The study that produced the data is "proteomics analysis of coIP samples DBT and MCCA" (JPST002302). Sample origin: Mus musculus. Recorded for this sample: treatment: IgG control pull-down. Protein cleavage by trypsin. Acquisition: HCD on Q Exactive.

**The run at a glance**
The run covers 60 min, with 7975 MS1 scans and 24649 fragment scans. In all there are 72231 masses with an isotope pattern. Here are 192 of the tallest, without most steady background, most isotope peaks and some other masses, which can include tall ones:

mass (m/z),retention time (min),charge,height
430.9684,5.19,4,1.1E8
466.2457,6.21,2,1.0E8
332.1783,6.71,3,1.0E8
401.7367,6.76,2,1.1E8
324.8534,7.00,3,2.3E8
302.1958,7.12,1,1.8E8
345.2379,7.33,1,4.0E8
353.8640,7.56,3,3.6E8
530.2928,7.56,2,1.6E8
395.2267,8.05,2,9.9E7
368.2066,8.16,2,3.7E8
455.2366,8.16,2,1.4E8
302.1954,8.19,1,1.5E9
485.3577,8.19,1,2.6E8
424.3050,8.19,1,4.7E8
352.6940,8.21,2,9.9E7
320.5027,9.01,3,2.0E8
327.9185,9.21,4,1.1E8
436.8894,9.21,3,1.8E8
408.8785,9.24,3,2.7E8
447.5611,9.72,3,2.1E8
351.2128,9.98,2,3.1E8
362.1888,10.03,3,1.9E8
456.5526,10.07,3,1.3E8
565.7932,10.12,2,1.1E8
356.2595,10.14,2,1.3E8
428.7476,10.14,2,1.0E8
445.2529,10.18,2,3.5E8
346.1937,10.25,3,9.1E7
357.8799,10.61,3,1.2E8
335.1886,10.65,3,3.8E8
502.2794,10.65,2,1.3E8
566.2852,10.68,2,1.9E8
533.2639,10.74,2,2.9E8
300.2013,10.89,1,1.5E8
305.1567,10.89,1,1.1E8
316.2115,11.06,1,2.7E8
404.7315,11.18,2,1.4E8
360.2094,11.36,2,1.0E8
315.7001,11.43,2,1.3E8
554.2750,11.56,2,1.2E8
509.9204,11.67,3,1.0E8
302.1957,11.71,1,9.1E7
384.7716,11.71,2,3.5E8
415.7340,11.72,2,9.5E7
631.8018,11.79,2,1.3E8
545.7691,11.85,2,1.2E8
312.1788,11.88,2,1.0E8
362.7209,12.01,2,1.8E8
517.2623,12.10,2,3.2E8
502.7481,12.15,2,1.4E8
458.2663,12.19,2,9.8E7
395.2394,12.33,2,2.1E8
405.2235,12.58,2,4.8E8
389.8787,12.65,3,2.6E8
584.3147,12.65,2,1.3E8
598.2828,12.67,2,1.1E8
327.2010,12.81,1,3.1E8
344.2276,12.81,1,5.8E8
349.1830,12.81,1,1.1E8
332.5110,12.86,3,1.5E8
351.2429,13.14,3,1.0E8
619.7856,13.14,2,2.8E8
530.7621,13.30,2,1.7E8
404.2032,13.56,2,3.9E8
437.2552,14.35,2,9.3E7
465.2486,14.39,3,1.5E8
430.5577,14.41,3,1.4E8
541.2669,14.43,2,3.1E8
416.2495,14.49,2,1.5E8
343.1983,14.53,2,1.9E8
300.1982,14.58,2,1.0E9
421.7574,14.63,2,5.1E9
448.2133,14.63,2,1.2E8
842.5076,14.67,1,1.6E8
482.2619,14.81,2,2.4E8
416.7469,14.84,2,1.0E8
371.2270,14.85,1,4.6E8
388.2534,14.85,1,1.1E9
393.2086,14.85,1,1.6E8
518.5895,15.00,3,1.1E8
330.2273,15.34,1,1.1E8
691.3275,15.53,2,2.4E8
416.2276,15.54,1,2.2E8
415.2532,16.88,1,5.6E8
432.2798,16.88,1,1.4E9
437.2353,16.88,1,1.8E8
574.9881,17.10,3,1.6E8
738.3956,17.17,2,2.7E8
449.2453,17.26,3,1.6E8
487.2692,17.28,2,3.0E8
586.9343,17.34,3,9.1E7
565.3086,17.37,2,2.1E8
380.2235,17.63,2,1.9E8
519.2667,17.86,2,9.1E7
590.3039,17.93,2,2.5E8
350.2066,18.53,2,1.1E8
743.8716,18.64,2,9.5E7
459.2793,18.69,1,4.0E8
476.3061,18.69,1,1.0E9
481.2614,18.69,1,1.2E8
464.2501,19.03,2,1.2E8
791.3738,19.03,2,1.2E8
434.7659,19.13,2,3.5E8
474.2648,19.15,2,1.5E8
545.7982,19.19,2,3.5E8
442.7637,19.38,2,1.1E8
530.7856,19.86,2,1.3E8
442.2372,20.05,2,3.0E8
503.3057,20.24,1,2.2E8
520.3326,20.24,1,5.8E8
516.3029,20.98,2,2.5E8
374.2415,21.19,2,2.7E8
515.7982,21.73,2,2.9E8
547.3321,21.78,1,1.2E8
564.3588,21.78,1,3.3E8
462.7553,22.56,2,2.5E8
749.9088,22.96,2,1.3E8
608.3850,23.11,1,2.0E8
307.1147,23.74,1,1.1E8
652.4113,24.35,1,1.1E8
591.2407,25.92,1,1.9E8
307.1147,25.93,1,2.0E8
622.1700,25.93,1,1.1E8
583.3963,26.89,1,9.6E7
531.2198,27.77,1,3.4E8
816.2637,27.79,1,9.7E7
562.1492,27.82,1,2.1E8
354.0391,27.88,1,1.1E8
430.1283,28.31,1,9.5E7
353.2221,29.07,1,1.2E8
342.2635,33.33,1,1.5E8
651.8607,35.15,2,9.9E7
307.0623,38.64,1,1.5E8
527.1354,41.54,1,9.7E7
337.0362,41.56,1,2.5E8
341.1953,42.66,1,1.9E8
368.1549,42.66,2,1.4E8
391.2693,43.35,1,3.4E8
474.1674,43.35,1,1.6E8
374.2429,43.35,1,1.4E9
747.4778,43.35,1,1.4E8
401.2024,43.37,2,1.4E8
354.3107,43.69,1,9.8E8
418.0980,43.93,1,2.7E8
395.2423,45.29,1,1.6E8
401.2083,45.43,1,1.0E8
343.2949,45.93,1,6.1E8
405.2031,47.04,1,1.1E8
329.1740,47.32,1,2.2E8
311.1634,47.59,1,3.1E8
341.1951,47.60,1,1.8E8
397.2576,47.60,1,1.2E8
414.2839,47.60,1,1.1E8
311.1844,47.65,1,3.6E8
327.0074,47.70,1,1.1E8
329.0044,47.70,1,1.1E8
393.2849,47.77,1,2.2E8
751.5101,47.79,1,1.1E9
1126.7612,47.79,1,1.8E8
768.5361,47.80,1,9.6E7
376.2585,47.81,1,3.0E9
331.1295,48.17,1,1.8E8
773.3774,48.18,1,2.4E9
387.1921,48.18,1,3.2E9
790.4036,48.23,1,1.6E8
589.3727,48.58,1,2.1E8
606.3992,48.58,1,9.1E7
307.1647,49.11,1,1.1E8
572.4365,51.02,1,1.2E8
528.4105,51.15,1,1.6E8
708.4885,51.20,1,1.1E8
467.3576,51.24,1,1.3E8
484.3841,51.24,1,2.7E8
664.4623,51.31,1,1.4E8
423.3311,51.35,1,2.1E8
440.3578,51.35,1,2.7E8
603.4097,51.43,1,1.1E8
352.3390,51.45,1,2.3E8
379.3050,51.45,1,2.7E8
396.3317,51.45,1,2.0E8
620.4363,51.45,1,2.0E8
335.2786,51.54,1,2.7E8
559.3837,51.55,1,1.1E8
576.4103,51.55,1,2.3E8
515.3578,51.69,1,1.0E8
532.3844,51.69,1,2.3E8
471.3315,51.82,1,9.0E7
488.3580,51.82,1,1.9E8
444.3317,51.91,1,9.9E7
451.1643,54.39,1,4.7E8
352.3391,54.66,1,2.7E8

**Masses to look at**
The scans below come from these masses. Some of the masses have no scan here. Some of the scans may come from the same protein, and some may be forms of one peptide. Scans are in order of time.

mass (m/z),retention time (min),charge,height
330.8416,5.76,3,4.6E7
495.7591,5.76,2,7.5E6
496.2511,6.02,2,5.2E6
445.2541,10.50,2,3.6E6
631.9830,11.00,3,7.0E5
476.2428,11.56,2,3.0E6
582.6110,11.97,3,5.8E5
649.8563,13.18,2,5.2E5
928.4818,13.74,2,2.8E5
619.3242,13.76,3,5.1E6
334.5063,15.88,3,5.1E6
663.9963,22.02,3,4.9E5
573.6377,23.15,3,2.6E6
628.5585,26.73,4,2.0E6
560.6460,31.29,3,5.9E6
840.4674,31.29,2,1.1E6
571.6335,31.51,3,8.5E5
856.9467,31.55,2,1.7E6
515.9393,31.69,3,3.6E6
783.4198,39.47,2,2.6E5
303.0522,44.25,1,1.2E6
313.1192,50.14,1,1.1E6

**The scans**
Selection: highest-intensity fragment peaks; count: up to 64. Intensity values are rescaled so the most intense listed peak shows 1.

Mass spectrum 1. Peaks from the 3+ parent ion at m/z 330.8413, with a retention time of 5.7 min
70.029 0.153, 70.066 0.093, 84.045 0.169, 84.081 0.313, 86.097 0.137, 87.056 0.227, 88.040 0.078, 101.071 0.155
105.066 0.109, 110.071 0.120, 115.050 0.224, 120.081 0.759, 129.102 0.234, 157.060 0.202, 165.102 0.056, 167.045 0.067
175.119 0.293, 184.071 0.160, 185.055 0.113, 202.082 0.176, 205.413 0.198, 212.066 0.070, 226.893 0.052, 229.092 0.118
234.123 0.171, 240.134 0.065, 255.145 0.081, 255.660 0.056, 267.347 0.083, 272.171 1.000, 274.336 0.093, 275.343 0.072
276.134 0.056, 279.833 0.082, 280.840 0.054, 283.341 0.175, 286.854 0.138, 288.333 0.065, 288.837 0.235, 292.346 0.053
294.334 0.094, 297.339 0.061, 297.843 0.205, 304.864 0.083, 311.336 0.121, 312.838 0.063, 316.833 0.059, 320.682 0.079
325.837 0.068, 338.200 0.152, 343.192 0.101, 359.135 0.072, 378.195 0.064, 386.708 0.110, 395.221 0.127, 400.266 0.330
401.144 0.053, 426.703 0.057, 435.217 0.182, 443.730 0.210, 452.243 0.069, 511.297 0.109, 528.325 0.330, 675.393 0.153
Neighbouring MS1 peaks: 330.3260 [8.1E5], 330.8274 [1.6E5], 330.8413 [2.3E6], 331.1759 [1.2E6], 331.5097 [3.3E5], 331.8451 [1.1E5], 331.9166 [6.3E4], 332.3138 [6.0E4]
Candidates:
1. SNNFQKPR, secure, 99%
From: Myosin-6 (Myh6, Q02566) (or a close relative)
Peaks accounted for:
70.029 0.153 = ?, 70.066 0.093 = P immonium, 84.045 0.169 = Q-NH3 immonium, 84.081 0.313 = K-NH3 immonium, 86.097 0.137 = ?, 87.056 0.227 = N immonium, 88.040 0.078 = ?, 101.071 0.155 = Q immonium
105.066 0.109 = ?, 110.071 0.120 = ?, 115.050 0.224 = ?, 120.081 0.759 = F immonium, 129.102 0.234 = ?, 157.060 0.202 = ?, 165.102 0.056 = ?, 167.045 0.067 = ?
175.119 0.293 = y1, 184.071 0.160 = b2-H2O, 185.055 0.113 = b2-NH3, 202.082 0.176 = b2, 205.413 0.198 = ?, 212.066 0.070 = ?, 226.893 0.052 = ?, 229.092 0.118 = internal-NN
234.123 0.171 = ?, 240.134 0.065 = ?, 255.145 0.081 = y2-NH3, 255.660 0.056 = ?, 267.347 0.083 = ?, 272.171 1.000 = y2, 274.336 0.093 = ?, 275.343 0.072 = ?
276.134 0.056 = internal-FQ, 279.833 0.082 = ?, 280.840 0.054 = ?, 283.341 0.175 = ?, 286.854 0.138 = ?, 288.333 0.065 = ?, 288.837 0.235 = ?, 292.346 0.053 = ?
294.334 0.094 = ?, 297.339 0.061 = ?, 297.843 0.205 = ?, 304.864 0.083 = ?, 311.336 0.121 = ?, 312.838 0.063 = ?, 316.833 0.059 = ?, 320.682 0.079 = ?
325.837 0.068 = ?, 338.200 0.152 = y5++, 343.192 0.101 = ?, 359.135 0.072 = ?, 378.195 0.064 = ?, 386.708 0.110 = y6-NH3++, 395.221 0.127 = y6++, 400.266 0.330 = y3
401.144 0.053 = ?, 426.703 0.057 = ?, 435.217 0.182 = ?, 443.730 0.210 = y7-NH3++, 452.243 0.069 = y7++, 511.297 0.109 = y4-NH3, 528.325 0.330 = y4, 675.393 0.153 = y5

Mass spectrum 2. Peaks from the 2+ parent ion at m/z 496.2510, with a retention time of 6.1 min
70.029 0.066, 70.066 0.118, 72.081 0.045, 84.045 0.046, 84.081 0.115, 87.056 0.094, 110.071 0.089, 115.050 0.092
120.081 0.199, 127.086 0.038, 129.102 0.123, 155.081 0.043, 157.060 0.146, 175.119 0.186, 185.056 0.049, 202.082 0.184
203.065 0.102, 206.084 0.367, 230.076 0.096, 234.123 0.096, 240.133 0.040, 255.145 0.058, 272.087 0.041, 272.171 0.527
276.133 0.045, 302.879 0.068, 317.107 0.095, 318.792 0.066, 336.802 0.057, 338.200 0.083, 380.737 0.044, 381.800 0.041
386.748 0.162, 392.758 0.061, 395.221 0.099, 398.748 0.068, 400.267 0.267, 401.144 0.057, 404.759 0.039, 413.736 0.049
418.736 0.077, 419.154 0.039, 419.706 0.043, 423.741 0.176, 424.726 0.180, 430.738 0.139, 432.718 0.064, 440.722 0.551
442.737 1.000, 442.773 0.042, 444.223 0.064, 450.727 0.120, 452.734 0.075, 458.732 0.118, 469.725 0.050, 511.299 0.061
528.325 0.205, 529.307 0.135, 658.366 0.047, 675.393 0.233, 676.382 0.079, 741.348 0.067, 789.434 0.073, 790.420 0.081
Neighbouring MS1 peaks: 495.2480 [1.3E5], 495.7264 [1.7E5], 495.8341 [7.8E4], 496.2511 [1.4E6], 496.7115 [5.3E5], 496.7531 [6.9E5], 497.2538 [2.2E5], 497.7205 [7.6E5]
Compared with scan 1, the neutral mass is about 0.99 Da heavier. Shared peaks include scan 1's y1, y2, y3, y4, y5, y5++ and y6++. Moved by the same mass, divided by the ion's charge: scan 1's b2 to 203.065, y7++ to 452.734.
Candidates:
1. SN[Deamidated]NFQKPR, uncertain, 55%
2. SNN[Deamidated]FQKPR, uncertain, 45%
Too few site-determining ions to place the modification firmly.
From: Myosin-6 (Myh6, Q02566) (or a close relative)
Peaks accounted for (best match):
70.029 0.066 = ?, 70.066 0.118 = P immonium, 72.081 0.045 = ?, 84.045 0.046 = Q-NH3 immonium, 84.081 0.115 = K-NH3 immonium, 87.056 0.094 = N immonium, 110.071 0.089 = ?, 115.050 0.092 = ?
120.081 0.199 = F immonium, 127.086 0.038 = ?, 129.102 0.123 = ?, 155.081 0.043 = ?, 157.060 0.146 = ?, 175.119 0.186 = y1, 185.056 0.049 = b2-H2O, 202.082 0.184 = ?
203.065 0.102 = b2, 206.084 0.367 = ?, 230.076 0.096 = ?, 234.123 0.096 = ?, 240.133 0.040 = ?, 255.145 0.058 = y2-NH3, 272.087 0.041 = ?, 272.171 0.527 = y2
276.133 0.045 = ?, 302.879 0.068 = ?, 317.107 0.095 = b3, 318.792 0.066 = ?, 336.802 0.057 = ?, 338.200 0.083 = y5++, 380.737 0.044 = ?, 381.800 0.041 = ?
386.748 0.162 = ?, 392.758 0.061 = ?, 395.221 0.099 = y6++, 398.748 0.068 = ?, 400.267 0.267 = y3, 401.144 0.057 = ?, 404.759 0.039 = ?, 413.736 0.049 = ?
418.736 0.077 = ?, 419.154 0.039 = ?, 419.706 0.043 = ?, 423.741 0.176 = ?, 424.726 0.180 = ?, 430.738 0.139 = ?, 432.718 0.064 = ?, 440.722 0.551 = ?
442.737 1.000 = ?, 442.773 0.042 = ?, 444.223 0.064 = y7-NH3++, 450.727 0.120 = ?, 452.734 0.075 = y7++, 458.732 0.118 = ?, 469.725 0.050 = ?, 511.299 0.061 = y4-NH3
528.325 0.205 = y4, 529.307 0.135 = ?, 658.366 0.047 = y5-NH3, 675.393 0.233 = y5, 676.382 0.079 = ?, 741.348 0.067 = ?, 789.434 0.073 = y6, 790.420 0.081 = ?

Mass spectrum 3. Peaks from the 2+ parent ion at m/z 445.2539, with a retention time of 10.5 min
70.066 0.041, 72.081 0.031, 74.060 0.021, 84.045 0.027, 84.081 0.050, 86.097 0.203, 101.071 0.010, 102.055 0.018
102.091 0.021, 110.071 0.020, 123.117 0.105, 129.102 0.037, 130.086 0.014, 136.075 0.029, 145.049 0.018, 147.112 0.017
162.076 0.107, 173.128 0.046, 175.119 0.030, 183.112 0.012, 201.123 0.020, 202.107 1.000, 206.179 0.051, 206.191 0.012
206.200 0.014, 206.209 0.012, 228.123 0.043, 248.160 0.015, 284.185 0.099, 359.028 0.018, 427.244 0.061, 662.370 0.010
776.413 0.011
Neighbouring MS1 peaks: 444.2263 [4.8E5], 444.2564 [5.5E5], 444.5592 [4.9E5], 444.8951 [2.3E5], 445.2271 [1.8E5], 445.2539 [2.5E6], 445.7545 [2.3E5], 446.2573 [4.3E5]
Candidates:
1. INATLETK, probable, 90%
From: Myosin-6 (Myh6, Q02566) (or a close relative)
Peaks accounted for:
70.066 0.041 = ?, 72.081 0.031 = ?, 74.060 0.021 = T immonium, 84.045 0.027 = E-H2O immonium, 84.081 0.050 = K-NH3 immonium, 86.097 0.203 = L/I immonium, 101.071 0.010 = ?, 102.055 0.018 = E immonium
102.091 0.021 = ?, 110.071 0.020 = ?, 123.117 0.105 = ?, 129.102 0.037 = y1-H2O, 130.086 0.014 = y1-NH3, 136.075 0.029 = ?, 145.049 0.018 = ?, 147.112 0.017 = y1
162.076 0.107 = ?, 173.128 0.046 = ?, 175.119 0.030 = ?, 183.112 0.012 = ?, 201.123 0.020 = ?, 202.107 1.000 = ?, 206.179 0.051 = ?, 206.191 0.012 = ?
206.200 0.014 = ?, 206.209 0.012 = ?, 228.123 0.043 = ?, 248.160 0.015 = y2, 284.185 0.099 = ?, 359.028 0.018 = ?, 427.244 0.061 = ?, 662.370 0.010 = y6
776.413 0.011 = y7

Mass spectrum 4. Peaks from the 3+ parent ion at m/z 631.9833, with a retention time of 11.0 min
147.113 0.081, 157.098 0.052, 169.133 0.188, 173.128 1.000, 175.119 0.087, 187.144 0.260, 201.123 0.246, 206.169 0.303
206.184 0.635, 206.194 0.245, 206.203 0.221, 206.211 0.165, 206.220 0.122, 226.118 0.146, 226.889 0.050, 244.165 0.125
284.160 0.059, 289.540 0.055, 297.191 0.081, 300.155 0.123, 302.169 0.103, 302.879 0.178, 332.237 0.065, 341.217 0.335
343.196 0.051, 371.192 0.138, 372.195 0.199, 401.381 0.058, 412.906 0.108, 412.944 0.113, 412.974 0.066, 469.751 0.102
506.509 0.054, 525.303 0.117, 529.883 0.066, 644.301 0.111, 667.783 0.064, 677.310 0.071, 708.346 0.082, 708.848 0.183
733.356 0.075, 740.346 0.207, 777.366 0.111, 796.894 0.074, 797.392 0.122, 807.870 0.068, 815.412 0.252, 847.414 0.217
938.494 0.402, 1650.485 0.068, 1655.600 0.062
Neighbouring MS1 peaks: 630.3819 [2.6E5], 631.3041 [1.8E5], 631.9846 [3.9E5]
Candidates:
1. TVTIKEDQVM[Oxidation]QQNPPK with a sodium ion in place of a proton (+21.982 Da); the site is not settled, uncertain, 40%
2. something unlisted, uncertain, 60%
From: Myosin-6 (Myh6, Q02566), if the peptide is right
Peaks accounted for:
147.113 0.081 = y1, 157.098 0.052 = ?, 169.133 0.188 = ?, 173.128 1.000 = a2, 175.119 0.087 = ?, 187.144 0.260 = ?, 201.123 0.246 = b2, 206.169 0.303 = ?
206.184 0.635 = ?, 206.194 0.245 = ?, 206.203 0.221 = ?, 206.211 0.165 = ?, 206.220 0.122 = ?, 226.118 0.146 = ?, 226.889 0.050 = ?, 244.165 0.125 = y2
284.160 0.059 = b3-H2O, 289.540 0.055 = ?, 297.191 0.081 = ?, 300.155 0.123 = ?, 302.169 0.103 = b3, 302.879 0.178 = ?, 332.237 0.065 = ?, 341.217 0.335 = y3
343.196 0.051 = ?, 371.192 0.138 = ?, 372.195 0.199 = ?, 401.381 0.058 = ?, 412.906 0.108 = ?, 412.944 0.113 = ?, 412.974 0.066 = ?, 469.751 0.102 = ?
506.509 0.054 = ?, 525.303 0.117 = ?, 529.883 0.066 = ?, 644.301 0.111 = ?, 667.783 0.064 = y11-NH3++, 677.310 0.071 = ?, 708.346 0.082 = y12-CH4SO++, 708.848 0.183 = ?
733.356 0.075 = ?, 740.346 0.207 = y12++, 777.366 0.111 = b13++, 796.894 0.074 = y13++, 797.392 0.122 = y13++ isotope, 807.870 0.068 = ?, 815.412 0.252 = y14-CH4SO++, 847.414 0.217 = y14++
938.494 0.402 = ?, 1650.485 0.068 = ?, 1655.600 0.062 = ?

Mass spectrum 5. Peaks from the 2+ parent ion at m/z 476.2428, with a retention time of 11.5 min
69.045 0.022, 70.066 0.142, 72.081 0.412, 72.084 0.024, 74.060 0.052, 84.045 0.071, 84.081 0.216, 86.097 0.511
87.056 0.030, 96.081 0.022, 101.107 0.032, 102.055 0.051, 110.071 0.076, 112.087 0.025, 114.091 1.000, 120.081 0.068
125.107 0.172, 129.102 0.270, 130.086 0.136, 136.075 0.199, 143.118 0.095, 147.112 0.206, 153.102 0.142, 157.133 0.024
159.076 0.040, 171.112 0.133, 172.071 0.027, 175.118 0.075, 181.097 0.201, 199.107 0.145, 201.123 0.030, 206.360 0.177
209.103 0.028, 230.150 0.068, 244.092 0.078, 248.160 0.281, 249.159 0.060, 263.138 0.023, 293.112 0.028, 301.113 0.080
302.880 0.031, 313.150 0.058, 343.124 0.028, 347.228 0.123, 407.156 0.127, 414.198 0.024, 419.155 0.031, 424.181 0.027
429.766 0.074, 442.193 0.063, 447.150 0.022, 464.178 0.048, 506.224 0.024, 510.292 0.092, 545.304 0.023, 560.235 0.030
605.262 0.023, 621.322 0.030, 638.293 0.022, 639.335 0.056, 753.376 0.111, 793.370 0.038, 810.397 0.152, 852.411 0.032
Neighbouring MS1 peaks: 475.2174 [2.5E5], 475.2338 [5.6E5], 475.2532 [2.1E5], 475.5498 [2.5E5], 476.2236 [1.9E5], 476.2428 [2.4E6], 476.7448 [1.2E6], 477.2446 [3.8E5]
Candidates:
1. [Acetyl]-VGNEYVTK, probable, 90%
From: Myosin-6 (Myh6, Q02566) (or a close relative)
Peaks accounted for:
69.045 0.022 = ?, 70.066 0.142 = ?, 72.081 0.412 = V immonium, 72.084 0.024 = ?, 74.060 0.052 = T immonium, 84.045 0.071 = E-H2O immonium, 84.081 0.216 = K-NH3 immonium, 86.097 0.511 = ?
87.056 0.030 = N immonium, 96.081 0.022 = ?, 101.107 0.032 = K immonium, 102.055 0.051 = E immonium, 110.071 0.076 = ?, 112.087 0.025 = ?, 114.091 1.000 = a1, 120.081 0.068 = ?
125.107 0.172 = ?, 129.102 0.270 = y1-H2O, 130.086 0.136 = y1-NH3, 136.075 0.199 = Y immonium, 143.118 0.095 = ?, 147.112 0.206 = y1, 153.102 0.142 = ?, 157.133 0.024 = ?
159.076 0.040 = ?, 171.112 0.133 = a2, 172.071 0.027 = internal-GN, 175.118 0.075 = ?, 181.097 0.201 = b2-H2O, 199.107 0.145 = b2, 201.123 0.030 = internal-VT, 206.360 0.177 = ?
209.103 0.028 = ?, 230.150 0.068 = y2-H2O, 244.092 0.078 = internal-NE, 248.160 0.281 = y2, 249.159 0.060 = ?, 263.138 0.023 = internal-YV, 293.112 0.028 = internal-EY, 301.113 0.080 = internal-GNE
302.880 0.031 = ?, 313.150 0.058 = b3, 343.124 0.028 = ?, 347.228 0.123 = y3, 407.156 0.127 = internal-NEY, 414.198 0.024 = a4, 419.155 0.031 = ?, 424.181 0.027 = b4-H2O
429.766 0.074 = ?, 442.193 0.063 = b4, 447.150 0.022 = ?, 464.178 0.048 = internal-GNEY, 506.224 0.024 = internal-NEYV, 510.292 0.092 = y4, 545.304 0.023 = ?, 560.235 0.030 = ?
605.262 0.023 = ?, 621.322 0.030 = y5-H2O, 638.293 0.022 = ?, 639.335 0.056 = y5, 753.376 0.111 = y6, 793.370 0.038 = y7-NH3, 810.397 0.152 = y7, 852.411 0.032 = ?

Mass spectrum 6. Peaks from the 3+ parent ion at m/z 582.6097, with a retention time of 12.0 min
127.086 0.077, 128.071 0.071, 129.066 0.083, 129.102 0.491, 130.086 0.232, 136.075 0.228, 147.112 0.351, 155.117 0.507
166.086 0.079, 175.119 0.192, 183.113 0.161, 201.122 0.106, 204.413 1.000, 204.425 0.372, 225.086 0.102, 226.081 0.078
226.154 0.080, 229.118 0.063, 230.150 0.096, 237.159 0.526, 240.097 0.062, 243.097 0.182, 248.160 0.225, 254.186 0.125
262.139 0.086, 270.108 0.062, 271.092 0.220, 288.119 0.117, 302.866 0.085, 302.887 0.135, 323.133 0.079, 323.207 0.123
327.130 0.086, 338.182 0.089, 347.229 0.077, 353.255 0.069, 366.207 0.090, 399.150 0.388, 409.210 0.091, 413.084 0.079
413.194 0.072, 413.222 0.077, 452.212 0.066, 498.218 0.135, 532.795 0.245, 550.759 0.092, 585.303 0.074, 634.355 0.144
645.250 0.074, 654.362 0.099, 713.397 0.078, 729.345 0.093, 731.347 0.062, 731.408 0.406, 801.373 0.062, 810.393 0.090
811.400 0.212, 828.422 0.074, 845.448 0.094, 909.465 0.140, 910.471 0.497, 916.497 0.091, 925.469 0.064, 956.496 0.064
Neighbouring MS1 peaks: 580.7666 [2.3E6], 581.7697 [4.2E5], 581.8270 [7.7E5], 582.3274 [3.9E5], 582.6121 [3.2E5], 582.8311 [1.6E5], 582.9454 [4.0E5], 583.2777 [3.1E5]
Candidates:
1. [Delta:H(2)C(2)]-EDQVM[Oxidation]QQNPPKFDK, probable, 90%
From: Myosin-6 (Myh6, Q02566) (or a close relative)
Peaks accounted for:
127.086 0.077 = ?, 128.071 0.071 = a1, 129.066 0.083 = ?, 129.102 0.491 = y1-H2O, 130.086 0.232 = y1-NH3, 136.075 0.228 = ?, 147.112 0.351 = y1, 155.117 0.507 = ?
166.086 0.079 = ?, 175.119 0.192 = ?, 183.113 0.161 = ?, 201.122 0.106 = ?, 204.413 1.000 = ?, 204.425 0.372 = ?, 225.086 0.102 = ?, 226.081 0.078 = ?
226.154 0.080 = ?, 229.118 0.063 = ?, 230.150 0.096 = ?, 237.159 0.526 = ?, 240.097 0.062 = ?, 243.097 0.182 = a2, 248.160 0.225 = ?, 254.186 0.125 = ?
262.139 0.086 = y2, 270.108 0.062 = ?, 271.092 0.220 = b2, 288.119 0.117 = ?, 302.866 0.085 = ?, 302.887 0.135 = ?, 323.133 0.079 = ?, 323.207 0.123 = internal-PPK
327.130 0.086 = ?, 338.182 0.089 = ?, 347.229 0.077 = ?, 353.255 0.069 = ?, 366.207 0.090 = y6++, 399.150 0.388 = b3, 409.210 0.091 = y3, 413.084 0.079 = ?
413.194 0.072 = ?, 413.222 0.077 = ?, 452.212 0.066 = ?, 498.218 0.135 = b4, 532.795 0.245 = ?, 550.759 0.092 = ?, 585.303 0.074 = internal-PPKFD, 634.355 0.144 = y5
645.250 0.074 = b5, 654.362 0.099 = ?, 713.397 0.078 = y6-H2O, 729.345 0.093 = ?, 731.347 0.062 = ?, 731.408 0.406 = y6, 801.373 0.062 = ?, 810.393 0.090 = ?
811.400 0.212 = ?, 828.422 0.074 = y7-NH3, 845.448 0.094 = y7, 909.465 0.140 = ?, 910.471 0.497 = ?, 916.497 0.091 = ?, 925.469 0.064 = ?, 956.496 0.064 = ?

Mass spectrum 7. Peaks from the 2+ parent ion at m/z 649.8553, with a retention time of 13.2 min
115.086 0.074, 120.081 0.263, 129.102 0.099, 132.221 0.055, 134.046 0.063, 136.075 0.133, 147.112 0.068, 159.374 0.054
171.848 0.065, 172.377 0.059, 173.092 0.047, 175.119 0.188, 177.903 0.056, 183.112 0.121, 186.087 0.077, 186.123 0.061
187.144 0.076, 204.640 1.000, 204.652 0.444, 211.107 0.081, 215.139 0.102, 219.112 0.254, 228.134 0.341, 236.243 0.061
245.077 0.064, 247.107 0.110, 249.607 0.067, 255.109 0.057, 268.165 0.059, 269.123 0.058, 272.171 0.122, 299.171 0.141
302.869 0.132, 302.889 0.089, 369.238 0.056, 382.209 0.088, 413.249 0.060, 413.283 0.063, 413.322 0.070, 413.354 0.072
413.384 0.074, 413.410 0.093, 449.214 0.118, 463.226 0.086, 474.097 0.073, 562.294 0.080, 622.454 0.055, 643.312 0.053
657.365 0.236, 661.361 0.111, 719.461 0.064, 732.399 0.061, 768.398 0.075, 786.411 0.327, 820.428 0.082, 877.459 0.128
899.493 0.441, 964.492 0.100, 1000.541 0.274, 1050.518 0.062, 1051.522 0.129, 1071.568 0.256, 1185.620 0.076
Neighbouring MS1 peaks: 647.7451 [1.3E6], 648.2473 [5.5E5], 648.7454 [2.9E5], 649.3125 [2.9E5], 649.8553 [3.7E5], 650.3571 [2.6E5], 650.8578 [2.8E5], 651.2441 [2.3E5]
Compared with scan 3, this peptide measures about 409.20 Da heavier. Moved by the same mass: scan 3's y2 to 657.365 (y5 here), y6 to 1071.568 (y9 here), y7 to 1185.620 (y10 here).
Candidates:
1. INATLETK[Formyl]QPR, favoured, 80%
2. INATLET[Formyl]KQPR, outside chance, 5%
Too few site-determining ions to place the modification firmly.
From: Myosin-6 (Myh6, Q02566) (or a close relative)
Peaks accounted for (best match):
115.086 0.074 = ?, 120.081 0.263 = ?, 129.102 0.099 = ?, 132.221 0.055 = ?, 134.046 0.063 = ?, 136.075 0.133 = ?, 147.112 0.068 = ?, 159.374 0.054 = ?
171.848 0.065 = ?, 172.377 0.059 = ?, 173.092 0.047 = ?, 175.119 0.188 = y1, 177.903 0.056 = ?, 183.112 0.121 = ?, 186.087 0.077 = ?, 186.123 0.061 = ?
187.144 0.076 = ?, 204.640 1.000 = ?, 204.652 0.444 = ?, 211.107 0.081 = b2-NH3, 215.139 0.102 = ?, 219.112 0.254 = ?, 228.134 0.341 = b2, 236.243 0.061 = ?
245.077 0.064 = ?, 247.107 0.110 = ?, 249.607 0.067 = ?, 255.109 0.057 = ?, 268.165 0.059 = ?, 269.123 0.058 = ?, 272.171 0.122 = y2, 299.171 0.141 = b3
302.869 0.132 = ?, 302.889 0.089 = ?, 369.238 0.056 = ?, 382.209 0.088 = b4-H2O, 413.249 0.060 = ?, 413.283 0.063 = ?, 413.322 0.070 = ?, 413.354 0.072 = ?
413.384 0.074 = ?, 413.410 0.093 = ?, 449.214 0.118 = ?, 463.226 0.086 = ?, 474.097 0.073 = ?, 562.294 0.080 = ?, 622.454 0.055 = ?, 643.312 0.053 = ?
657.365 0.236 = y5, 661.361 0.111 = ?, 719.461 0.064 = ?, 732.399 0.061 = ?, 768.398 0.075 = y6-H2O, 786.411 0.327 = y6, 820.428 0.082 = ?, 877.459 0.128 = ?
899.493 0.441 = ?, 964.492 0.100 = ?, 1000.541 0.274 = y8, 1050.518 0.062 = ?, 1051.522 0.129 = ?, 1071.568 0.256 = y9, 1185.620 0.076 = y10

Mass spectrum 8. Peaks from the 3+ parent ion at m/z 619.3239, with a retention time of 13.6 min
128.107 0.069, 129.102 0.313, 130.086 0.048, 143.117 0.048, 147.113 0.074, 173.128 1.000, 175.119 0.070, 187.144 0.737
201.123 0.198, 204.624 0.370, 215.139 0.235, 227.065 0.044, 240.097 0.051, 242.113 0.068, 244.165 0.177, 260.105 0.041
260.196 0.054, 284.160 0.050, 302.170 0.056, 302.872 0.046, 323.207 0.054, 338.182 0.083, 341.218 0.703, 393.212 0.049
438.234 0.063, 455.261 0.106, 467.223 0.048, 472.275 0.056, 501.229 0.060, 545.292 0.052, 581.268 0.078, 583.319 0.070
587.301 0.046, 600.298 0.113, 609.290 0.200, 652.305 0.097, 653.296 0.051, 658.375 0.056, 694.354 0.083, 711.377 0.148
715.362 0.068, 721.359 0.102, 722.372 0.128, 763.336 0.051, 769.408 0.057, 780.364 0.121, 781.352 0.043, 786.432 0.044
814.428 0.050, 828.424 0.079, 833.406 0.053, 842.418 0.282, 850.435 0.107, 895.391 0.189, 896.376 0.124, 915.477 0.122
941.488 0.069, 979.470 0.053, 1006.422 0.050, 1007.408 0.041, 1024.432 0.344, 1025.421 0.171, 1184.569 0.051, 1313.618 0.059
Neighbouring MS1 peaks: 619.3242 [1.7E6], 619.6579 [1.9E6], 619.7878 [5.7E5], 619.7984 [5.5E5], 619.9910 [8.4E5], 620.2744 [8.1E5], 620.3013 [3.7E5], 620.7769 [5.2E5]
Candidates:
1. TVTIKEDQVMQQNPPK, secure, 99%
From: Myosin-6 (Myh6, Q02566)
Peaks accounted for:
128.107 0.069 = ?, 129.102 0.313 = y1-H2O, 130.086 0.048 = y1-NH3, 143.117 0.048 = ?, 147.113 0.074 = y1, 173.128 1.000 = a2, 175.119 0.070 = ?, 187.144 0.737 = ?
201.123 0.198 = b2, 204.624 0.370 = ?, 215.139 0.235 = ?, 227.065 0.044 = ?, 240.097 0.051 = ?, 242.113 0.068 = ?, 244.165 0.177 = y2, 260.105 0.041 = internal-MQ
260.196 0.054 = ?, 284.160 0.050 = b3-H2O, 302.170 0.056 = b3, 302.872 0.046 = ?, 323.207 0.054 = y3-H2O, 338.182 0.083 = ?, 341.218 0.703 = y3, 393.212 0.049 = ?
438.234 0.063 = y4-NH3, 455.261 0.106 = y4, 467.223 0.048 = ?, 472.275 0.056 = internal-TIKE, 501.229 0.060 = internal-KEDQ, 545.292 0.052 = ?, 581.268 0.078 = ?, 583.319 0.070 = y5
587.301 0.046 = ?, 600.298 0.113 = ?, 609.290 0.200 = ?, 652.305 0.097 = ?, 653.296 0.051 = ?, 658.375 0.056 = ?, 694.354 0.083 = y6-NH3, 711.377 0.148 = y6
715.362 0.068 = ?, 721.359 0.102 = y12++, 722.372 0.128 = ?, 763.336 0.051 = ?, 769.408 0.057 = b7-H2O, 780.364 0.121 = ?, 781.352 0.043 = ?, 786.432 0.044 = ?
814.428 0.050 = ?, 828.424 0.079 = y14++, 833.406 0.053 = ?, 842.418 0.282 = y7, 850.435 0.107 = ?, 895.391 0.189 = ?, 896.376 0.124 = ?, 915.477 0.122 = b8
941.488 0.069 = y8, 979.470 0.053 = ?, 1006.422 0.050 = ?, 1007.408 0.041 = ?, 1024.432 0.344 = ?, 1025.421 0.171 = ?, 1184.569 0.051 = y10, 1313.618 0.059 = y11
Further peaks fit a co-eluting peptide: TLEDQANEYR/2 at m/z 619.78, with y1 175.119, b2 215.139, y2 338.182, y3 467.223, y4 581.268, y5 652.305, y6 780.364, y7 895.391, y8 1024.432

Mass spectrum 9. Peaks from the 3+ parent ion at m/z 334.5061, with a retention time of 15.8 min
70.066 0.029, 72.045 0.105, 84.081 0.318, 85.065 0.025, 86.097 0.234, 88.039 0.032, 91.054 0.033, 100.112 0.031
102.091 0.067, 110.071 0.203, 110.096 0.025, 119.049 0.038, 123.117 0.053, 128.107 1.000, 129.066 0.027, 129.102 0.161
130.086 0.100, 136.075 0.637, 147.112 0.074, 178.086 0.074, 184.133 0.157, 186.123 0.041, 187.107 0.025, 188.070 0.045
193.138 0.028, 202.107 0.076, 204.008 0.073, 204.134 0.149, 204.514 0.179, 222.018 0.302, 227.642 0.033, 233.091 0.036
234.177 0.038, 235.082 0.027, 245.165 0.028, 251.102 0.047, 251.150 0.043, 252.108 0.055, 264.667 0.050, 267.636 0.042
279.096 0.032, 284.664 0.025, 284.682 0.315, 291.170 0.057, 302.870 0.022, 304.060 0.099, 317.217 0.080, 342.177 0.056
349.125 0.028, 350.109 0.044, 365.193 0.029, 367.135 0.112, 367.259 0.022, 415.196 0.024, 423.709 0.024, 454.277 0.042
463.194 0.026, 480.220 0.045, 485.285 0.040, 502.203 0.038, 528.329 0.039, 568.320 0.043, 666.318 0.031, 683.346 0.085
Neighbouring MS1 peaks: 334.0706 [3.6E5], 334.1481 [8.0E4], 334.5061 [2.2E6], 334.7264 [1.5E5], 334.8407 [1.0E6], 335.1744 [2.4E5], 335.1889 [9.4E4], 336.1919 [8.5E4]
Candidates:
1. [Acetyl]-LYDNHLGK, probable, 90%
From: Myosin-6 (Myh6, Q02566) (or a close relative)
Peaks accounted for:
70.066 0.029 = ?, 72.045 0.105 = ?, 84.081 0.318 = K-NH3 immonium, 85.065 0.025 = ?, 86.097 0.234 = L/I immonium, 88.039 0.032 = D immonium, 91.054 0.033 = ?, 100.112 0.031 = ?
102.091 0.067 = ?, 110.071 0.203 = H immonium, 110.096 0.025 = ?, 119.049 0.038 = ?, 123.117 0.053 = ?, 128.107 1.000 = a1, 129.066 0.027 = ?, 129.102 0.161 = y1-H2O
130.086 0.100 = y1-NH3, 136.075 0.637 = Y immonium, 147.112 0.074 = y1, 178.086 0.074 = ?, 184.133 0.157 = ?, 186.123 0.041 = y2-H2O, 187.107 0.025 = y2-NH3, 188.070 0.045 = ?
193.138 0.028 = ?, 202.107 0.076 = ?, 204.008 0.073 = ?, 204.134 0.149 = y2, 204.514 0.179 = ?, 222.018 0.302 = ?, 227.642 0.033 = y4++, 233.091 0.036 = ?
234.177 0.038 = ?, 235.082 0.027 = ?, 245.165 0.028 = ?, 251.102 0.047 = internal-YD-CO, 251.150 0.043 = internal-HL, 252.108 0.055 = internal-NH, 264.667 0.050 = ?, 267.636 0.042 = ?
279.096 0.032 = internal-YD, 284.664 0.025 = y5++, 284.682 0.315 = ?, 291.170 0.057 = a2, 302.870 0.022 = ?, 304.060 0.099 = ?, 317.217 0.080 = y3, 342.177 0.056 = y6++
349.125 0.028 = ?, 350.109 0.044 = ?, 365.193 0.029 = internal-NHL, 367.135 0.112 = internal-DNH, 367.259 0.022 = ?, 415.196 0.024 = y7-NH3++, 423.709 0.024 = y7++, 454.277 0.042 = y4
463.194 0.026 = ?, 480.220 0.045 = internal-DNHL, 485.285 0.040 = ?, 502.203 0.038 = ?, 528.329 0.039 = ?, 568.320 0.043 = y5, 666.318 0.031 = y6-NH3, 683.346 0.085 = y6

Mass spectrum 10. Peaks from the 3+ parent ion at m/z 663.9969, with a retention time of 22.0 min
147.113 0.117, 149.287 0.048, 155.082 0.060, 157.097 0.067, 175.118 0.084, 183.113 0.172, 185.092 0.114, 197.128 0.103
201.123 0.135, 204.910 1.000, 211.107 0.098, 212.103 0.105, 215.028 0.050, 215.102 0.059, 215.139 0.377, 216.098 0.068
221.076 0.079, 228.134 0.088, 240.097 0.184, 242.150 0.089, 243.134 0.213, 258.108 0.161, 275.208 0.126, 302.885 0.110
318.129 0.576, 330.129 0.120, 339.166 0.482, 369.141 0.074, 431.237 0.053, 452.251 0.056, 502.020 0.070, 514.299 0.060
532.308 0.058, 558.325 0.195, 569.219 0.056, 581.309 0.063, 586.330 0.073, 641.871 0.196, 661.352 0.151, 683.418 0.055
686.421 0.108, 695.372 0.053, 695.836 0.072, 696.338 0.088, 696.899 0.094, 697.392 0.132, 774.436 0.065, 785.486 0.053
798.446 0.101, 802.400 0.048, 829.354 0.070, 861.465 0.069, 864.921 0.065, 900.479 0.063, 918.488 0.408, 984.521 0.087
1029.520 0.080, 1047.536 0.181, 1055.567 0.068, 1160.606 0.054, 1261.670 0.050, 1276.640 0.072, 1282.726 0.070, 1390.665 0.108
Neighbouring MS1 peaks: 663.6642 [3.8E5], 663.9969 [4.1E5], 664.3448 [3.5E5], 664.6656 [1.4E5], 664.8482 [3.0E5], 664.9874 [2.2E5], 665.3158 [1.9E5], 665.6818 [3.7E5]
Candidates:
1. LEQQTDDLEGSLEQEKK, probable, 90%
From: a variant or close relative of Myosin-6 (Myh6, Q02566)
Peaks accounted for:
147.113 0.117 = y1, 149.287 0.048 = ?, 155.082 0.060 = ?, 157.097 0.067 = ?, 175.118 0.084 = ?, 183.113 0.172 = ?, 185.092 0.114 = ?, 197.128 0.103 = ?
201.123 0.135 = ?, 204.910 1.000 = ?, 211.107 0.098 = ?, 212.103 0.105 = ?, 215.028 0.050 = ?, 215.102 0.059 = ?, 215.139 0.377 = a2, 216.098 0.068 = ?
221.076 0.079 = ?, 228.134 0.088 = ?, 240.097 0.184 = ?, 242.150 0.089 = ?, 243.134 0.213 = b2, 258.108 0.161 = ?, 275.208 0.126 = y2, 302.885 0.110 = ?
318.129 0.576 = ?, 330.129 0.120 = ?, 339.166 0.482 = ?, 369.141 0.074 = ?, 431.237 0.053 = y7++, 452.251 0.056 = ?, 502.020 0.070 = ?, 514.299 0.060 = y4-H2O
532.308 0.058 = y4, 558.325 0.195 = ?, 569.219 0.056 = ?, 581.309 0.063 = ?, 586.330 0.073 = ?, 641.871 0.196 = ?, 661.352 0.151 = y5, 683.418 0.055 = ?
686.421 0.108 = ?, 695.372 0.053 = ?, 695.836 0.072 = y12++, 696.338 0.088 = y12++ isotope, 696.899 0.094 = ?, 697.392 0.132 = ?, 774.436 0.065 = y6, 785.486 0.053 = ?
798.446 0.101 = ?, 802.400 0.048 = ?, 829.354 0.070 = ?, 861.465 0.069 = y7, 864.921 0.065 = ?, 900.479 0.063 = y8-H2O, 918.488 0.408 = y8, 984.521 0.087 = ?
1029.520 0.080 = y9-H2O, 1047.536 0.181 = y9, 1055.567 0.068 = ?, 1160.606 0.054 = y10, 1261.670 0.050 = ?, 1276.640 0.072 = ?, 1282.726 0.070 = ?, 1390.665 0.108 = y12

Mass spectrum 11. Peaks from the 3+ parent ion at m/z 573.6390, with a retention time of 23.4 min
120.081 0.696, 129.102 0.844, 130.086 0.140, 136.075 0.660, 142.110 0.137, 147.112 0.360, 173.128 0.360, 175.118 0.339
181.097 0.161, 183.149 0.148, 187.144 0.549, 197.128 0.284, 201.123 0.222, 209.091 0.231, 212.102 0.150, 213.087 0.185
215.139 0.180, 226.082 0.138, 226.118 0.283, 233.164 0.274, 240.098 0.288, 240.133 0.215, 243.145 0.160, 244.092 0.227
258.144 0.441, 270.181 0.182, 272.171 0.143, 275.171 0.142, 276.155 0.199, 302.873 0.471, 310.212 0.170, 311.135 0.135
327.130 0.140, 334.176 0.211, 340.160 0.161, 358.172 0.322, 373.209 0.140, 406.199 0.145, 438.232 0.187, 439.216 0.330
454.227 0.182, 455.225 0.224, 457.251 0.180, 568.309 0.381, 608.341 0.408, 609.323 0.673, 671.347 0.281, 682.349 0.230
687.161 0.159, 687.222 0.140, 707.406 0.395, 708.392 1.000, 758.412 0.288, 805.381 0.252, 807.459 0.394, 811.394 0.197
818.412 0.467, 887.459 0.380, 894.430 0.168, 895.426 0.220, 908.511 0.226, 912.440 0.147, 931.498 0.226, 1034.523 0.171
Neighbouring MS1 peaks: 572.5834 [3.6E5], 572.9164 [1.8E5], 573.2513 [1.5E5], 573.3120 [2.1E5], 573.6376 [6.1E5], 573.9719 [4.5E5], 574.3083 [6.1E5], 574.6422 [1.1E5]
Candidates:
1. NKDPLNETVVGLYQ[Deamidated]K, probable, 90%
From: Myosin-6 (Myh6, Q02566) (or a close relative)
Peaks accounted for:
120.081 0.696 = ?, 129.102 0.844 = y1-H2O, 130.086 0.140 = y1-NH3, 136.075 0.660 = Y immonium, 142.110 0.137 = ?, 147.112 0.360 = y1, 173.128 0.360 = ?, 175.118 0.339 = ?
181.097 0.161 = ?, 183.149 0.148 = ?, 187.144 0.549 = ?, 197.128 0.284 = ?, 201.123 0.222 = ?, 209.091 0.231 = ?, 212.102 0.150 = ?, 213.087 0.185 = ?
215.139 0.180 = ?, 226.082 0.138 = ?, 226.118 0.283 = b2-NH3, 233.164 0.274 = ?, 240.098 0.288 = ?, 240.133 0.215 = ?, 243.145 0.160 = b2, 244.092 0.227 = ?
258.144 0.441 = y2-H2O, 270.181 0.182 = internal-VGL, 272.171 0.143 = ?, 275.171 0.142 = ?, 276.155 0.199 = y2, 302.873 0.471 = ?, 310.212 0.170 = ?, 311.135 0.135 = ?
327.130 0.140 = ?, 334.176 0.211 = internal-GLY, 340.160 0.161 = b3-H2O, 358.172 0.322 = b3, 373.209 0.140 = ?, 406.199 0.145 = b7++, 438.232 0.187 = ?, 439.216 0.330 = y3
454.227 0.182 = internal-PLNE, 455.225 0.224 = b4, 457.251 0.180 = ?, 568.309 0.381 = b5, 608.341 0.408 = ?, 609.323 0.673 = y5, 671.347 0.281 = ?, 682.349 0.230 = b6
687.161 0.159 = ?, 687.222 0.140 = ?, 707.406 0.395 = ?, 708.392 1.000 = y6, 758.412 0.288 = ?, 805.381 0.252 = ?, 807.459 0.394 = y7, 811.394 0.197 = b7
818.412 0.467 = ?, 887.459 0.380 = ?, 894.430 0.168 = b8-H2O, 895.426 0.220 = ?, 908.511 0.226 = y8, 912.440 0.147 = b8, 931.498 0.226 = ?, 1034.523 0.171 = ?

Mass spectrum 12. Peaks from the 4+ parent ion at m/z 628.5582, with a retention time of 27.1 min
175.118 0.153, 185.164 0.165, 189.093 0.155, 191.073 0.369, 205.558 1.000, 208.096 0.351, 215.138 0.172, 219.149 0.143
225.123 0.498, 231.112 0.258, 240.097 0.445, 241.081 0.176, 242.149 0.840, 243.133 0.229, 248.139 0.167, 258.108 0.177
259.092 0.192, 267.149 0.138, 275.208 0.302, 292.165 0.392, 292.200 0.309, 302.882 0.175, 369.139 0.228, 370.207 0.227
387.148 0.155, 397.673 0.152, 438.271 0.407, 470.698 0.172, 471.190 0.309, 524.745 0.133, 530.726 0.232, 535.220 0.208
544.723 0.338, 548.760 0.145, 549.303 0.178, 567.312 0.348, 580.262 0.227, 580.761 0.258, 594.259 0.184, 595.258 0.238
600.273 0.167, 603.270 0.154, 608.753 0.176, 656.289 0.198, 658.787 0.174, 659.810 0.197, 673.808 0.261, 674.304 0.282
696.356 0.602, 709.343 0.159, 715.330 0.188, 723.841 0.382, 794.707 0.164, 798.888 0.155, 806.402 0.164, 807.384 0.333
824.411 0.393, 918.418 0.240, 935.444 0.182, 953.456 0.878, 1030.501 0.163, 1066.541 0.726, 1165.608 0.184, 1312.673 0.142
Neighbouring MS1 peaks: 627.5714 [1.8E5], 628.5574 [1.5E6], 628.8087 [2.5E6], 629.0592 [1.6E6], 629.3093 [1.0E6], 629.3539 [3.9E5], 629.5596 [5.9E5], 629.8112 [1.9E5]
Candidates:
1. LQQFFNHHM[Oxidation]FVLEQEEYKK, secure, 99%
From: Myosin-6 (Myh6, Q02566) (or a close relative)
Peaks accounted for:
175.118 0.153 = ?, 185.164 0.165 = ?, 189.093 0.155 = ?, 191.073 0.369 = ?, 205.558 1.000 = ?, 208.096 0.351 = ?, 215.138 0.172 = ?, 219.149 0.143 = ?
225.123 0.498 = b2-NH3, 231.112 0.258 = ?, 240.097 0.445 = ?, 241.081 0.176 = ?, 242.149 0.840 = b2, 243.133 0.229 = ?, 248.139 0.167 = ?, 258.108 0.177 = ?
259.092 0.192 = ?, 267.149 0.138 = ?, 275.208 0.302 = y2, 292.165 0.392 = ?, 292.200 0.309 = ?, 302.882 0.175 = ?, 369.139 0.228 = internal-EQE-H2O, 370.207 0.227 = b3
387.148 0.155 = internal-EQE, 397.673 0.152 = ?, 438.271 0.407 = y3, 470.698 0.172 = ?, 471.190 0.309 = ?, 524.745 0.133 = ?, 530.726 0.232 = ?, 535.220 0.208 = ?
544.723 0.338 = ?, 548.760 0.145 = ?, 549.303 0.178 = y4-H2O, 567.312 0.348 = y4, 580.262 0.227 = ?, 580.761 0.258 = ?, 594.259 0.184 = ?, 595.258 0.238 = ?
600.273 0.167 = b9++, 603.270 0.154 = ?, 608.753 0.176 = ?, 656.289 0.198 = ?, 658.787 0.174 = ?, 659.810 0.197 = ?, 673.808 0.261 = b10++, 674.304 0.282 = b10++ isotope
696.356 0.602 = y5, 709.343 0.159 = ?, 715.330 0.188 = ?, 723.841 0.382 = ?, 794.707 0.164 = ?, 798.888 0.155 = y12++, 806.402 0.164 = y6-H2O, 807.384 0.333 = y6-NH3
824.411 0.393 = y6, 918.418 0.240 = ?, 935.444 0.182 = y7-H2O, 953.456 0.878 = y7, 1030.501 0.163 = ?, 1066.541 0.726 = y8, 1165.608 0.184 = y9, 1312.673 0.142 = y10

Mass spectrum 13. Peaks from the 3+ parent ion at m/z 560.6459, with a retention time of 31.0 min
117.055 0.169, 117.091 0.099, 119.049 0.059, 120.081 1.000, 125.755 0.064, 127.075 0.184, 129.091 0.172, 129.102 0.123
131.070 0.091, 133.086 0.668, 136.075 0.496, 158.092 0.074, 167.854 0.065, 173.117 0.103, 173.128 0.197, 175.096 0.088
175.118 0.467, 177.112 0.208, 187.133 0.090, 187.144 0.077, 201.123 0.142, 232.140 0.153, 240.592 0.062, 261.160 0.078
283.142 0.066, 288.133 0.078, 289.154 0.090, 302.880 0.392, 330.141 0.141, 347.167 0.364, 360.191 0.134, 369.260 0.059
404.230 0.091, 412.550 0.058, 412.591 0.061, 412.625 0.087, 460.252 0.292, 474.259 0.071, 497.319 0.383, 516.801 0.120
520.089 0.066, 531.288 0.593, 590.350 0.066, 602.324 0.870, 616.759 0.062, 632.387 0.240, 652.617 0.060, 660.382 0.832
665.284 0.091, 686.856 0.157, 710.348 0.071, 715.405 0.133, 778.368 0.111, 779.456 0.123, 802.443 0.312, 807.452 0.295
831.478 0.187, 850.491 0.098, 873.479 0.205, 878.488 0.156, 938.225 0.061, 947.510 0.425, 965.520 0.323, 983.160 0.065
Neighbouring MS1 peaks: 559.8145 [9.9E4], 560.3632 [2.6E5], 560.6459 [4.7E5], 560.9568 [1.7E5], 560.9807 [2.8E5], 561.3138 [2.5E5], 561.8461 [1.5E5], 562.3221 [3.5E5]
Candidates:
1. RVIQYFASIAAIGDR, secure, 99%
From: Myosin-6 (Myh6, Q02566)
Peaks accounted for:
117.055 0.169 = ?, 117.091 0.099 = ?, 119.049 0.059 = ?, 120.081 1.000 = b2-NH3++, 125.755 0.064 = ?, 127.075 0.184 = ?, 129.091 0.172 = ?, 129.102 0.123 = ?
131.070 0.091 = ?, 133.086 0.668 = ?, 136.075 0.496 = Y immonium, 158.092 0.074 = y1-NH3, 167.854 0.065 = ?, 173.117 0.103 = ?, 173.128 0.197 = internal-SI-CO, 175.096 0.088 = ?
175.118 0.467 = y1, 177.112 0.208 = ?, 187.133 0.090 = ?, 187.144 0.077 = ?, 201.123 0.142 = internal-SI, 232.140 0.153 = ?, 240.592 0.062 = ?, 261.160 0.078 = ?
283.142 0.066 = ?, 288.133 0.078 = ?, 289.154 0.090 = ?, 302.880 0.392 = ?, 330.141 0.141 = y3-NH3, 347.167 0.364 = y3, 360.191 0.134 = ?, 369.260 0.059 = b3
404.230 0.091 = b6++, 412.550 0.058 = ?, 412.591 0.061 = ?, 412.625 0.087 = ?, 460.252 0.292 = y4, 474.259 0.071 = b8-H2O++, 497.319 0.383 = b4, 516.801 0.120 = ?
520.089 0.066 = ?, 531.288 0.593 = y5, 590.350 0.066 = ?, 602.324 0.870 = y6, 616.759 0.062 = ?, 632.387 0.240 = a5, 652.617 0.060 = ?, 660.382 0.832 = b5
665.284 0.091 = ?, 686.856 0.157 = ?, 710.348 0.071 = ?, 715.405 0.133 = y7, 778.368 0.111 = ?, 779.456 0.123 = a6, 802.443 0.312 = y8, 807.452 0.295 = b6
831.478 0.187 = ?, 850.491 0.098 = a7, 873.479 0.205 = y9, 878.488 0.156 = b7, 938.225 0.061 = ?, 947.510 0.425 = b8-H2O, 965.520 0.323 = b8, 983.160 0.065 = ?

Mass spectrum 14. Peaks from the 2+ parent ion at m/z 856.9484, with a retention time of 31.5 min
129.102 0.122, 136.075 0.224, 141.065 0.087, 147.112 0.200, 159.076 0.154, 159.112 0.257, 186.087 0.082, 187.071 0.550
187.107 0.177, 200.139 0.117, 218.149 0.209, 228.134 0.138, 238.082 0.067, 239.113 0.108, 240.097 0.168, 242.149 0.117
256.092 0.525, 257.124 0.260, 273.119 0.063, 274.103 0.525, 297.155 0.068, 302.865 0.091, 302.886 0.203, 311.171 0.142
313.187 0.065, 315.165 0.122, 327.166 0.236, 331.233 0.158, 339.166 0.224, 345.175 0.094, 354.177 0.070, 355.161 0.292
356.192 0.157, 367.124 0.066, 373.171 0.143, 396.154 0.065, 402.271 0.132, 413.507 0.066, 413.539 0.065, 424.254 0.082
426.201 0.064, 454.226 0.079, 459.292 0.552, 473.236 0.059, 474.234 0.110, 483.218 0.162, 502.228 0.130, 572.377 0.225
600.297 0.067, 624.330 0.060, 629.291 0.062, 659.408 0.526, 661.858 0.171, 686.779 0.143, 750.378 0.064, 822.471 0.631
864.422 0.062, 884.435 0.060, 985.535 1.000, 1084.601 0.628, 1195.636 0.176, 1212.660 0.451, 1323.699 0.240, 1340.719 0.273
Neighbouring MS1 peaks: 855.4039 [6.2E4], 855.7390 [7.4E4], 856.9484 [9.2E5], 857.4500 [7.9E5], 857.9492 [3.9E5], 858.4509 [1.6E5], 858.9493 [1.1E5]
Candidates:
1. GQ[Deamidated]SVQQVYYSIGALAK, secure, 98%
From: Myosin-6 (Myh6, Q02566)
Peaks accounted for:
129.102 0.122 = y1-H2O, 136.075 0.224 = Y immonium, 141.065 0.087 = ?, 147.112 0.200 = y1, 159.076 0.154 = a2, 159.112 0.257 = internal-SV-CO, 186.087 0.082 = ?, 187.071 0.550 = b2
187.107 0.177 = internal-SV, 200.139 0.117 = y2-H2O, 218.149 0.209 = y2, 228.134 0.138 = internal-VQ, 238.082 0.067 = ?, 239.113 0.108 = ?, 240.097 0.168 = ?, 242.149 0.117 = internal-IGA
256.092 0.525 = b3-H2O, 257.124 0.260 = internal-QQ, 273.119 0.063 = ?, 274.103 0.525 = b3, 297.155 0.068 = internal-SVQ-H2O, 302.865 0.091 = ?, 302.886 0.203 = ?, 311.171 0.142 = ?
313.187 0.065 = internal-GALA, 315.165 0.122 = internal-SVQ, 327.166 0.236 = ?, 331.233 0.158 = y3, 339.166 0.224 = ?, 345.175 0.094 = a4, 354.177 0.070 = ?, 355.161 0.292 = b4-H2O
356.192 0.157 = internal-VQQ, 367.124 0.066 = ?, 373.171 0.143 = b4, 396.154 0.065 = ?, 402.271 0.132 = y4, 413.507 0.066 = ?, 413.539 0.065 = ?, 424.254 0.082 = ?
426.201 0.064 = internal-VYY, 454.226 0.079 = ?, 459.292 0.552 = y5, 473.236 0.059 = ?, 474.234 0.110 = ?, 483.218 0.162 = b5-H2O, 502.228 0.130 = ?, 572.377 0.225 = y6
600.297 0.067 = ?, 624.330 0.060 = ?, 629.291 0.062 = b6, 659.408 0.526 = y7, 661.858 0.171 = y12-H2O++, 686.779 0.143 = ?, 750.378 0.064 = ?, 822.471 0.631 = y8
864.422 0.062 = ?, 884.435 0.060 = ?, 985.535 1.000 = y9, 1084.601 0.628 = y10, 1195.636 0.176 = y11-NH3, 1212.660 0.451 = y11, 1323.699 0.240 = y12-NH3, 1340.719 0.273 = y12

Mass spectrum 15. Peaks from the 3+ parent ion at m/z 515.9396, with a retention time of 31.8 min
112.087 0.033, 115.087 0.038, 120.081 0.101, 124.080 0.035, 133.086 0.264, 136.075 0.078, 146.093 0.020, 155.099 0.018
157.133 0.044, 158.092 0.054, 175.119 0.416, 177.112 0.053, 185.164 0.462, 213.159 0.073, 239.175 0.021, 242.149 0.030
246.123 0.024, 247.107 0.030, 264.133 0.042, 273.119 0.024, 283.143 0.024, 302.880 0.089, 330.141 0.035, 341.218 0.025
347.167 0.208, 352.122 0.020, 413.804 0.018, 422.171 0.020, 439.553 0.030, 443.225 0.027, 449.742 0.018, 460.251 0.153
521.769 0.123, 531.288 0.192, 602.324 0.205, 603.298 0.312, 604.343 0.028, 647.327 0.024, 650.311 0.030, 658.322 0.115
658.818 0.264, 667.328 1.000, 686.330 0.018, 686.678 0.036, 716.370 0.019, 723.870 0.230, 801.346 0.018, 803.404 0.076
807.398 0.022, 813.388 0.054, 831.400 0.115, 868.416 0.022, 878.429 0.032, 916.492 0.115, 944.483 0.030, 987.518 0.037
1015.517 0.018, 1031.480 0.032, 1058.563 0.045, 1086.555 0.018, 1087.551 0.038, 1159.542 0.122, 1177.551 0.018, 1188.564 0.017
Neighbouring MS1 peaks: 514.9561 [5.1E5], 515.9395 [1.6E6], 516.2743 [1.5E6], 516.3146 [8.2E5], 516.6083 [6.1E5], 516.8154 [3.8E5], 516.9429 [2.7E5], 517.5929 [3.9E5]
Candidates: unidentified

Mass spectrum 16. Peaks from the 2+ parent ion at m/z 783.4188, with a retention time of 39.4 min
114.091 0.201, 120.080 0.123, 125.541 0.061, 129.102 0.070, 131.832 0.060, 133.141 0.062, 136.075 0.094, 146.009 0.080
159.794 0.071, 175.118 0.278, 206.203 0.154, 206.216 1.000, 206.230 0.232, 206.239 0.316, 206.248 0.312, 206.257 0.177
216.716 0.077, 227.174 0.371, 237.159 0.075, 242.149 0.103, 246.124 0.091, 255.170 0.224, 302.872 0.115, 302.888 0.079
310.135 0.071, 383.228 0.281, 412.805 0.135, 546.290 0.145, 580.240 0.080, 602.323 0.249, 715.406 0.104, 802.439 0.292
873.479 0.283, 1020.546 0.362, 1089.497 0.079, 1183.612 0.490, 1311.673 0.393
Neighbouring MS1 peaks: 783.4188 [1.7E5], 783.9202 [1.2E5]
Compared with scan 13, this peptide measures about 114.09 Da lighter. The peaks in common include scan 13's y1, y6, y7, y8 and y9. Moved by the same mass: scan 13's b3 to 255.170 (b2 here), b4 to 383.228 (b3 here), b5 to 546.290 (b4 here).
Candidates:
1. [Acetyl]-VIQYFASIAAIGDR, favoured, 80%
2. something unlisted, outside chance, 20%
From: Myosin-6 (Myh6, Q02566), if the peptide is right
Peaks accounted for:
114.091 0.201 = a1, 120.080 0.123 = F immonium, 125.541 0.061 = ?, 129.102 0.070 = ?, 131.832 0.060 = ?, 133.141 0.062 = ?, 136.075 0.094 = Y immonium, 146.009 0.080 = ?
159.794 0.071 = ?, 175.118 0.278 = y1, 206.203 0.154 = ?, 206.216 1.000 = ?, 206.230 0.232 = ?, 206.239 0.316 = ?, 206.248 0.312 = ?, 206.257 0.177 = ?
216.716 0.077 = ?, 227.174 0.371 = a2, 237.159 0.075 = b2-H2O, 242.149 0.103 = internal-IQ, 246.124 0.091 = ?, 255.170 0.224 = b2, 302.872 0.115 = ?, 302.888 0.079 = ?
310.135 0.071 = ?, 383.228 0.281 = b3, 412.805 0.135 = ?, 546.290 0.145 = b4, 580.240 0.080 = ?, 602.323 0.249 = y6, 715.406 0.104 = y7, 802.439 0.292 = y8
873.479 0.283 = y9, 1020.546 0.362 = y10, 1089.497 0.079 = ?, 1183.612 0.490 = y11, 1311.673 0.393 = y12

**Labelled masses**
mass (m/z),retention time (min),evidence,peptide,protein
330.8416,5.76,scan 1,SNNFQKPR,Myh6 (or a close relative)
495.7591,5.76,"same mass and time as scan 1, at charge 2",SNNFQKPR,Myh6 (or a close relative)
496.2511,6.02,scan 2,SN[Deamidated]NFQKPR (site uncertain),Myh6 (or a close relative)
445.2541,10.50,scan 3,INATLETK,Myh6 (or a close relative)
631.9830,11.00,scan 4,TVTIKEDQVM[Oxidation]QQNPPK + a sodium ion in place of a proton (+21.982 Da) (site open) (only a guess),"Myh6, if the peptide is right"
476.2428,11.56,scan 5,[Acetyl]-VGNEYVTK,Myh6 (or a close relative)
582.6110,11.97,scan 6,[Delta:H(2)C(2)]-EDQVM[Oxidation]QQNPPKFDK,Myh6 (or a close relative)
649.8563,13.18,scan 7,INATLETK[Formyl]QPR (site uncertain),Myh6 (or a close relative)
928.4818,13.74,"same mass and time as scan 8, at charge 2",TVTIKEDQVMQQNPPK,Myh6
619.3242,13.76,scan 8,TVTIKEDQVMQQNPPK,Myh6
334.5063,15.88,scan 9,[Acetyl]-LYDNHLGK,Myh6 (or a close relative)
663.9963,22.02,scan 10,LEQQTDDLEGSLEQEKK,a variant or close relative of Myh6
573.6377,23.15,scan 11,NKDPLNETVVGLYQ[Deamidated]K,Myh6 (or a close relative)
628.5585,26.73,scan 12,LQQFFNHHM[Oxidation]FVLEQEEYKK,Myh6 (or a close relative)
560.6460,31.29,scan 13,RVIQYFASIAAIGDR,Myh6
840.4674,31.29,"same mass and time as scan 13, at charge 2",RVIQYFASIAAIGDR,Myh6
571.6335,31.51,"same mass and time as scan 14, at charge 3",GQ[Deamidated]SVQQVYYSIGALAK,Myh6
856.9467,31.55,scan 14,GQ[Deamidated]SVQQVYYSIGALAK,Myh6
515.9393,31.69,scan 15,not assigned,-
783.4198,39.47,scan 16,[Acetyl]-VIQYFASIAAIGDR (uncertain),"Myh6, if the peptide is right"
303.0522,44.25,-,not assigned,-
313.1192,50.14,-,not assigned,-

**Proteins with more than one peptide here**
- Scans 1, 2, 3, 5, 6, 7, 8, 9, 10, 11, 12, 13 and 14: 12 peptides of Myosin-6 (Myh6, Q02566) or of its close relatives. Scans 4 and 16 may belong here too.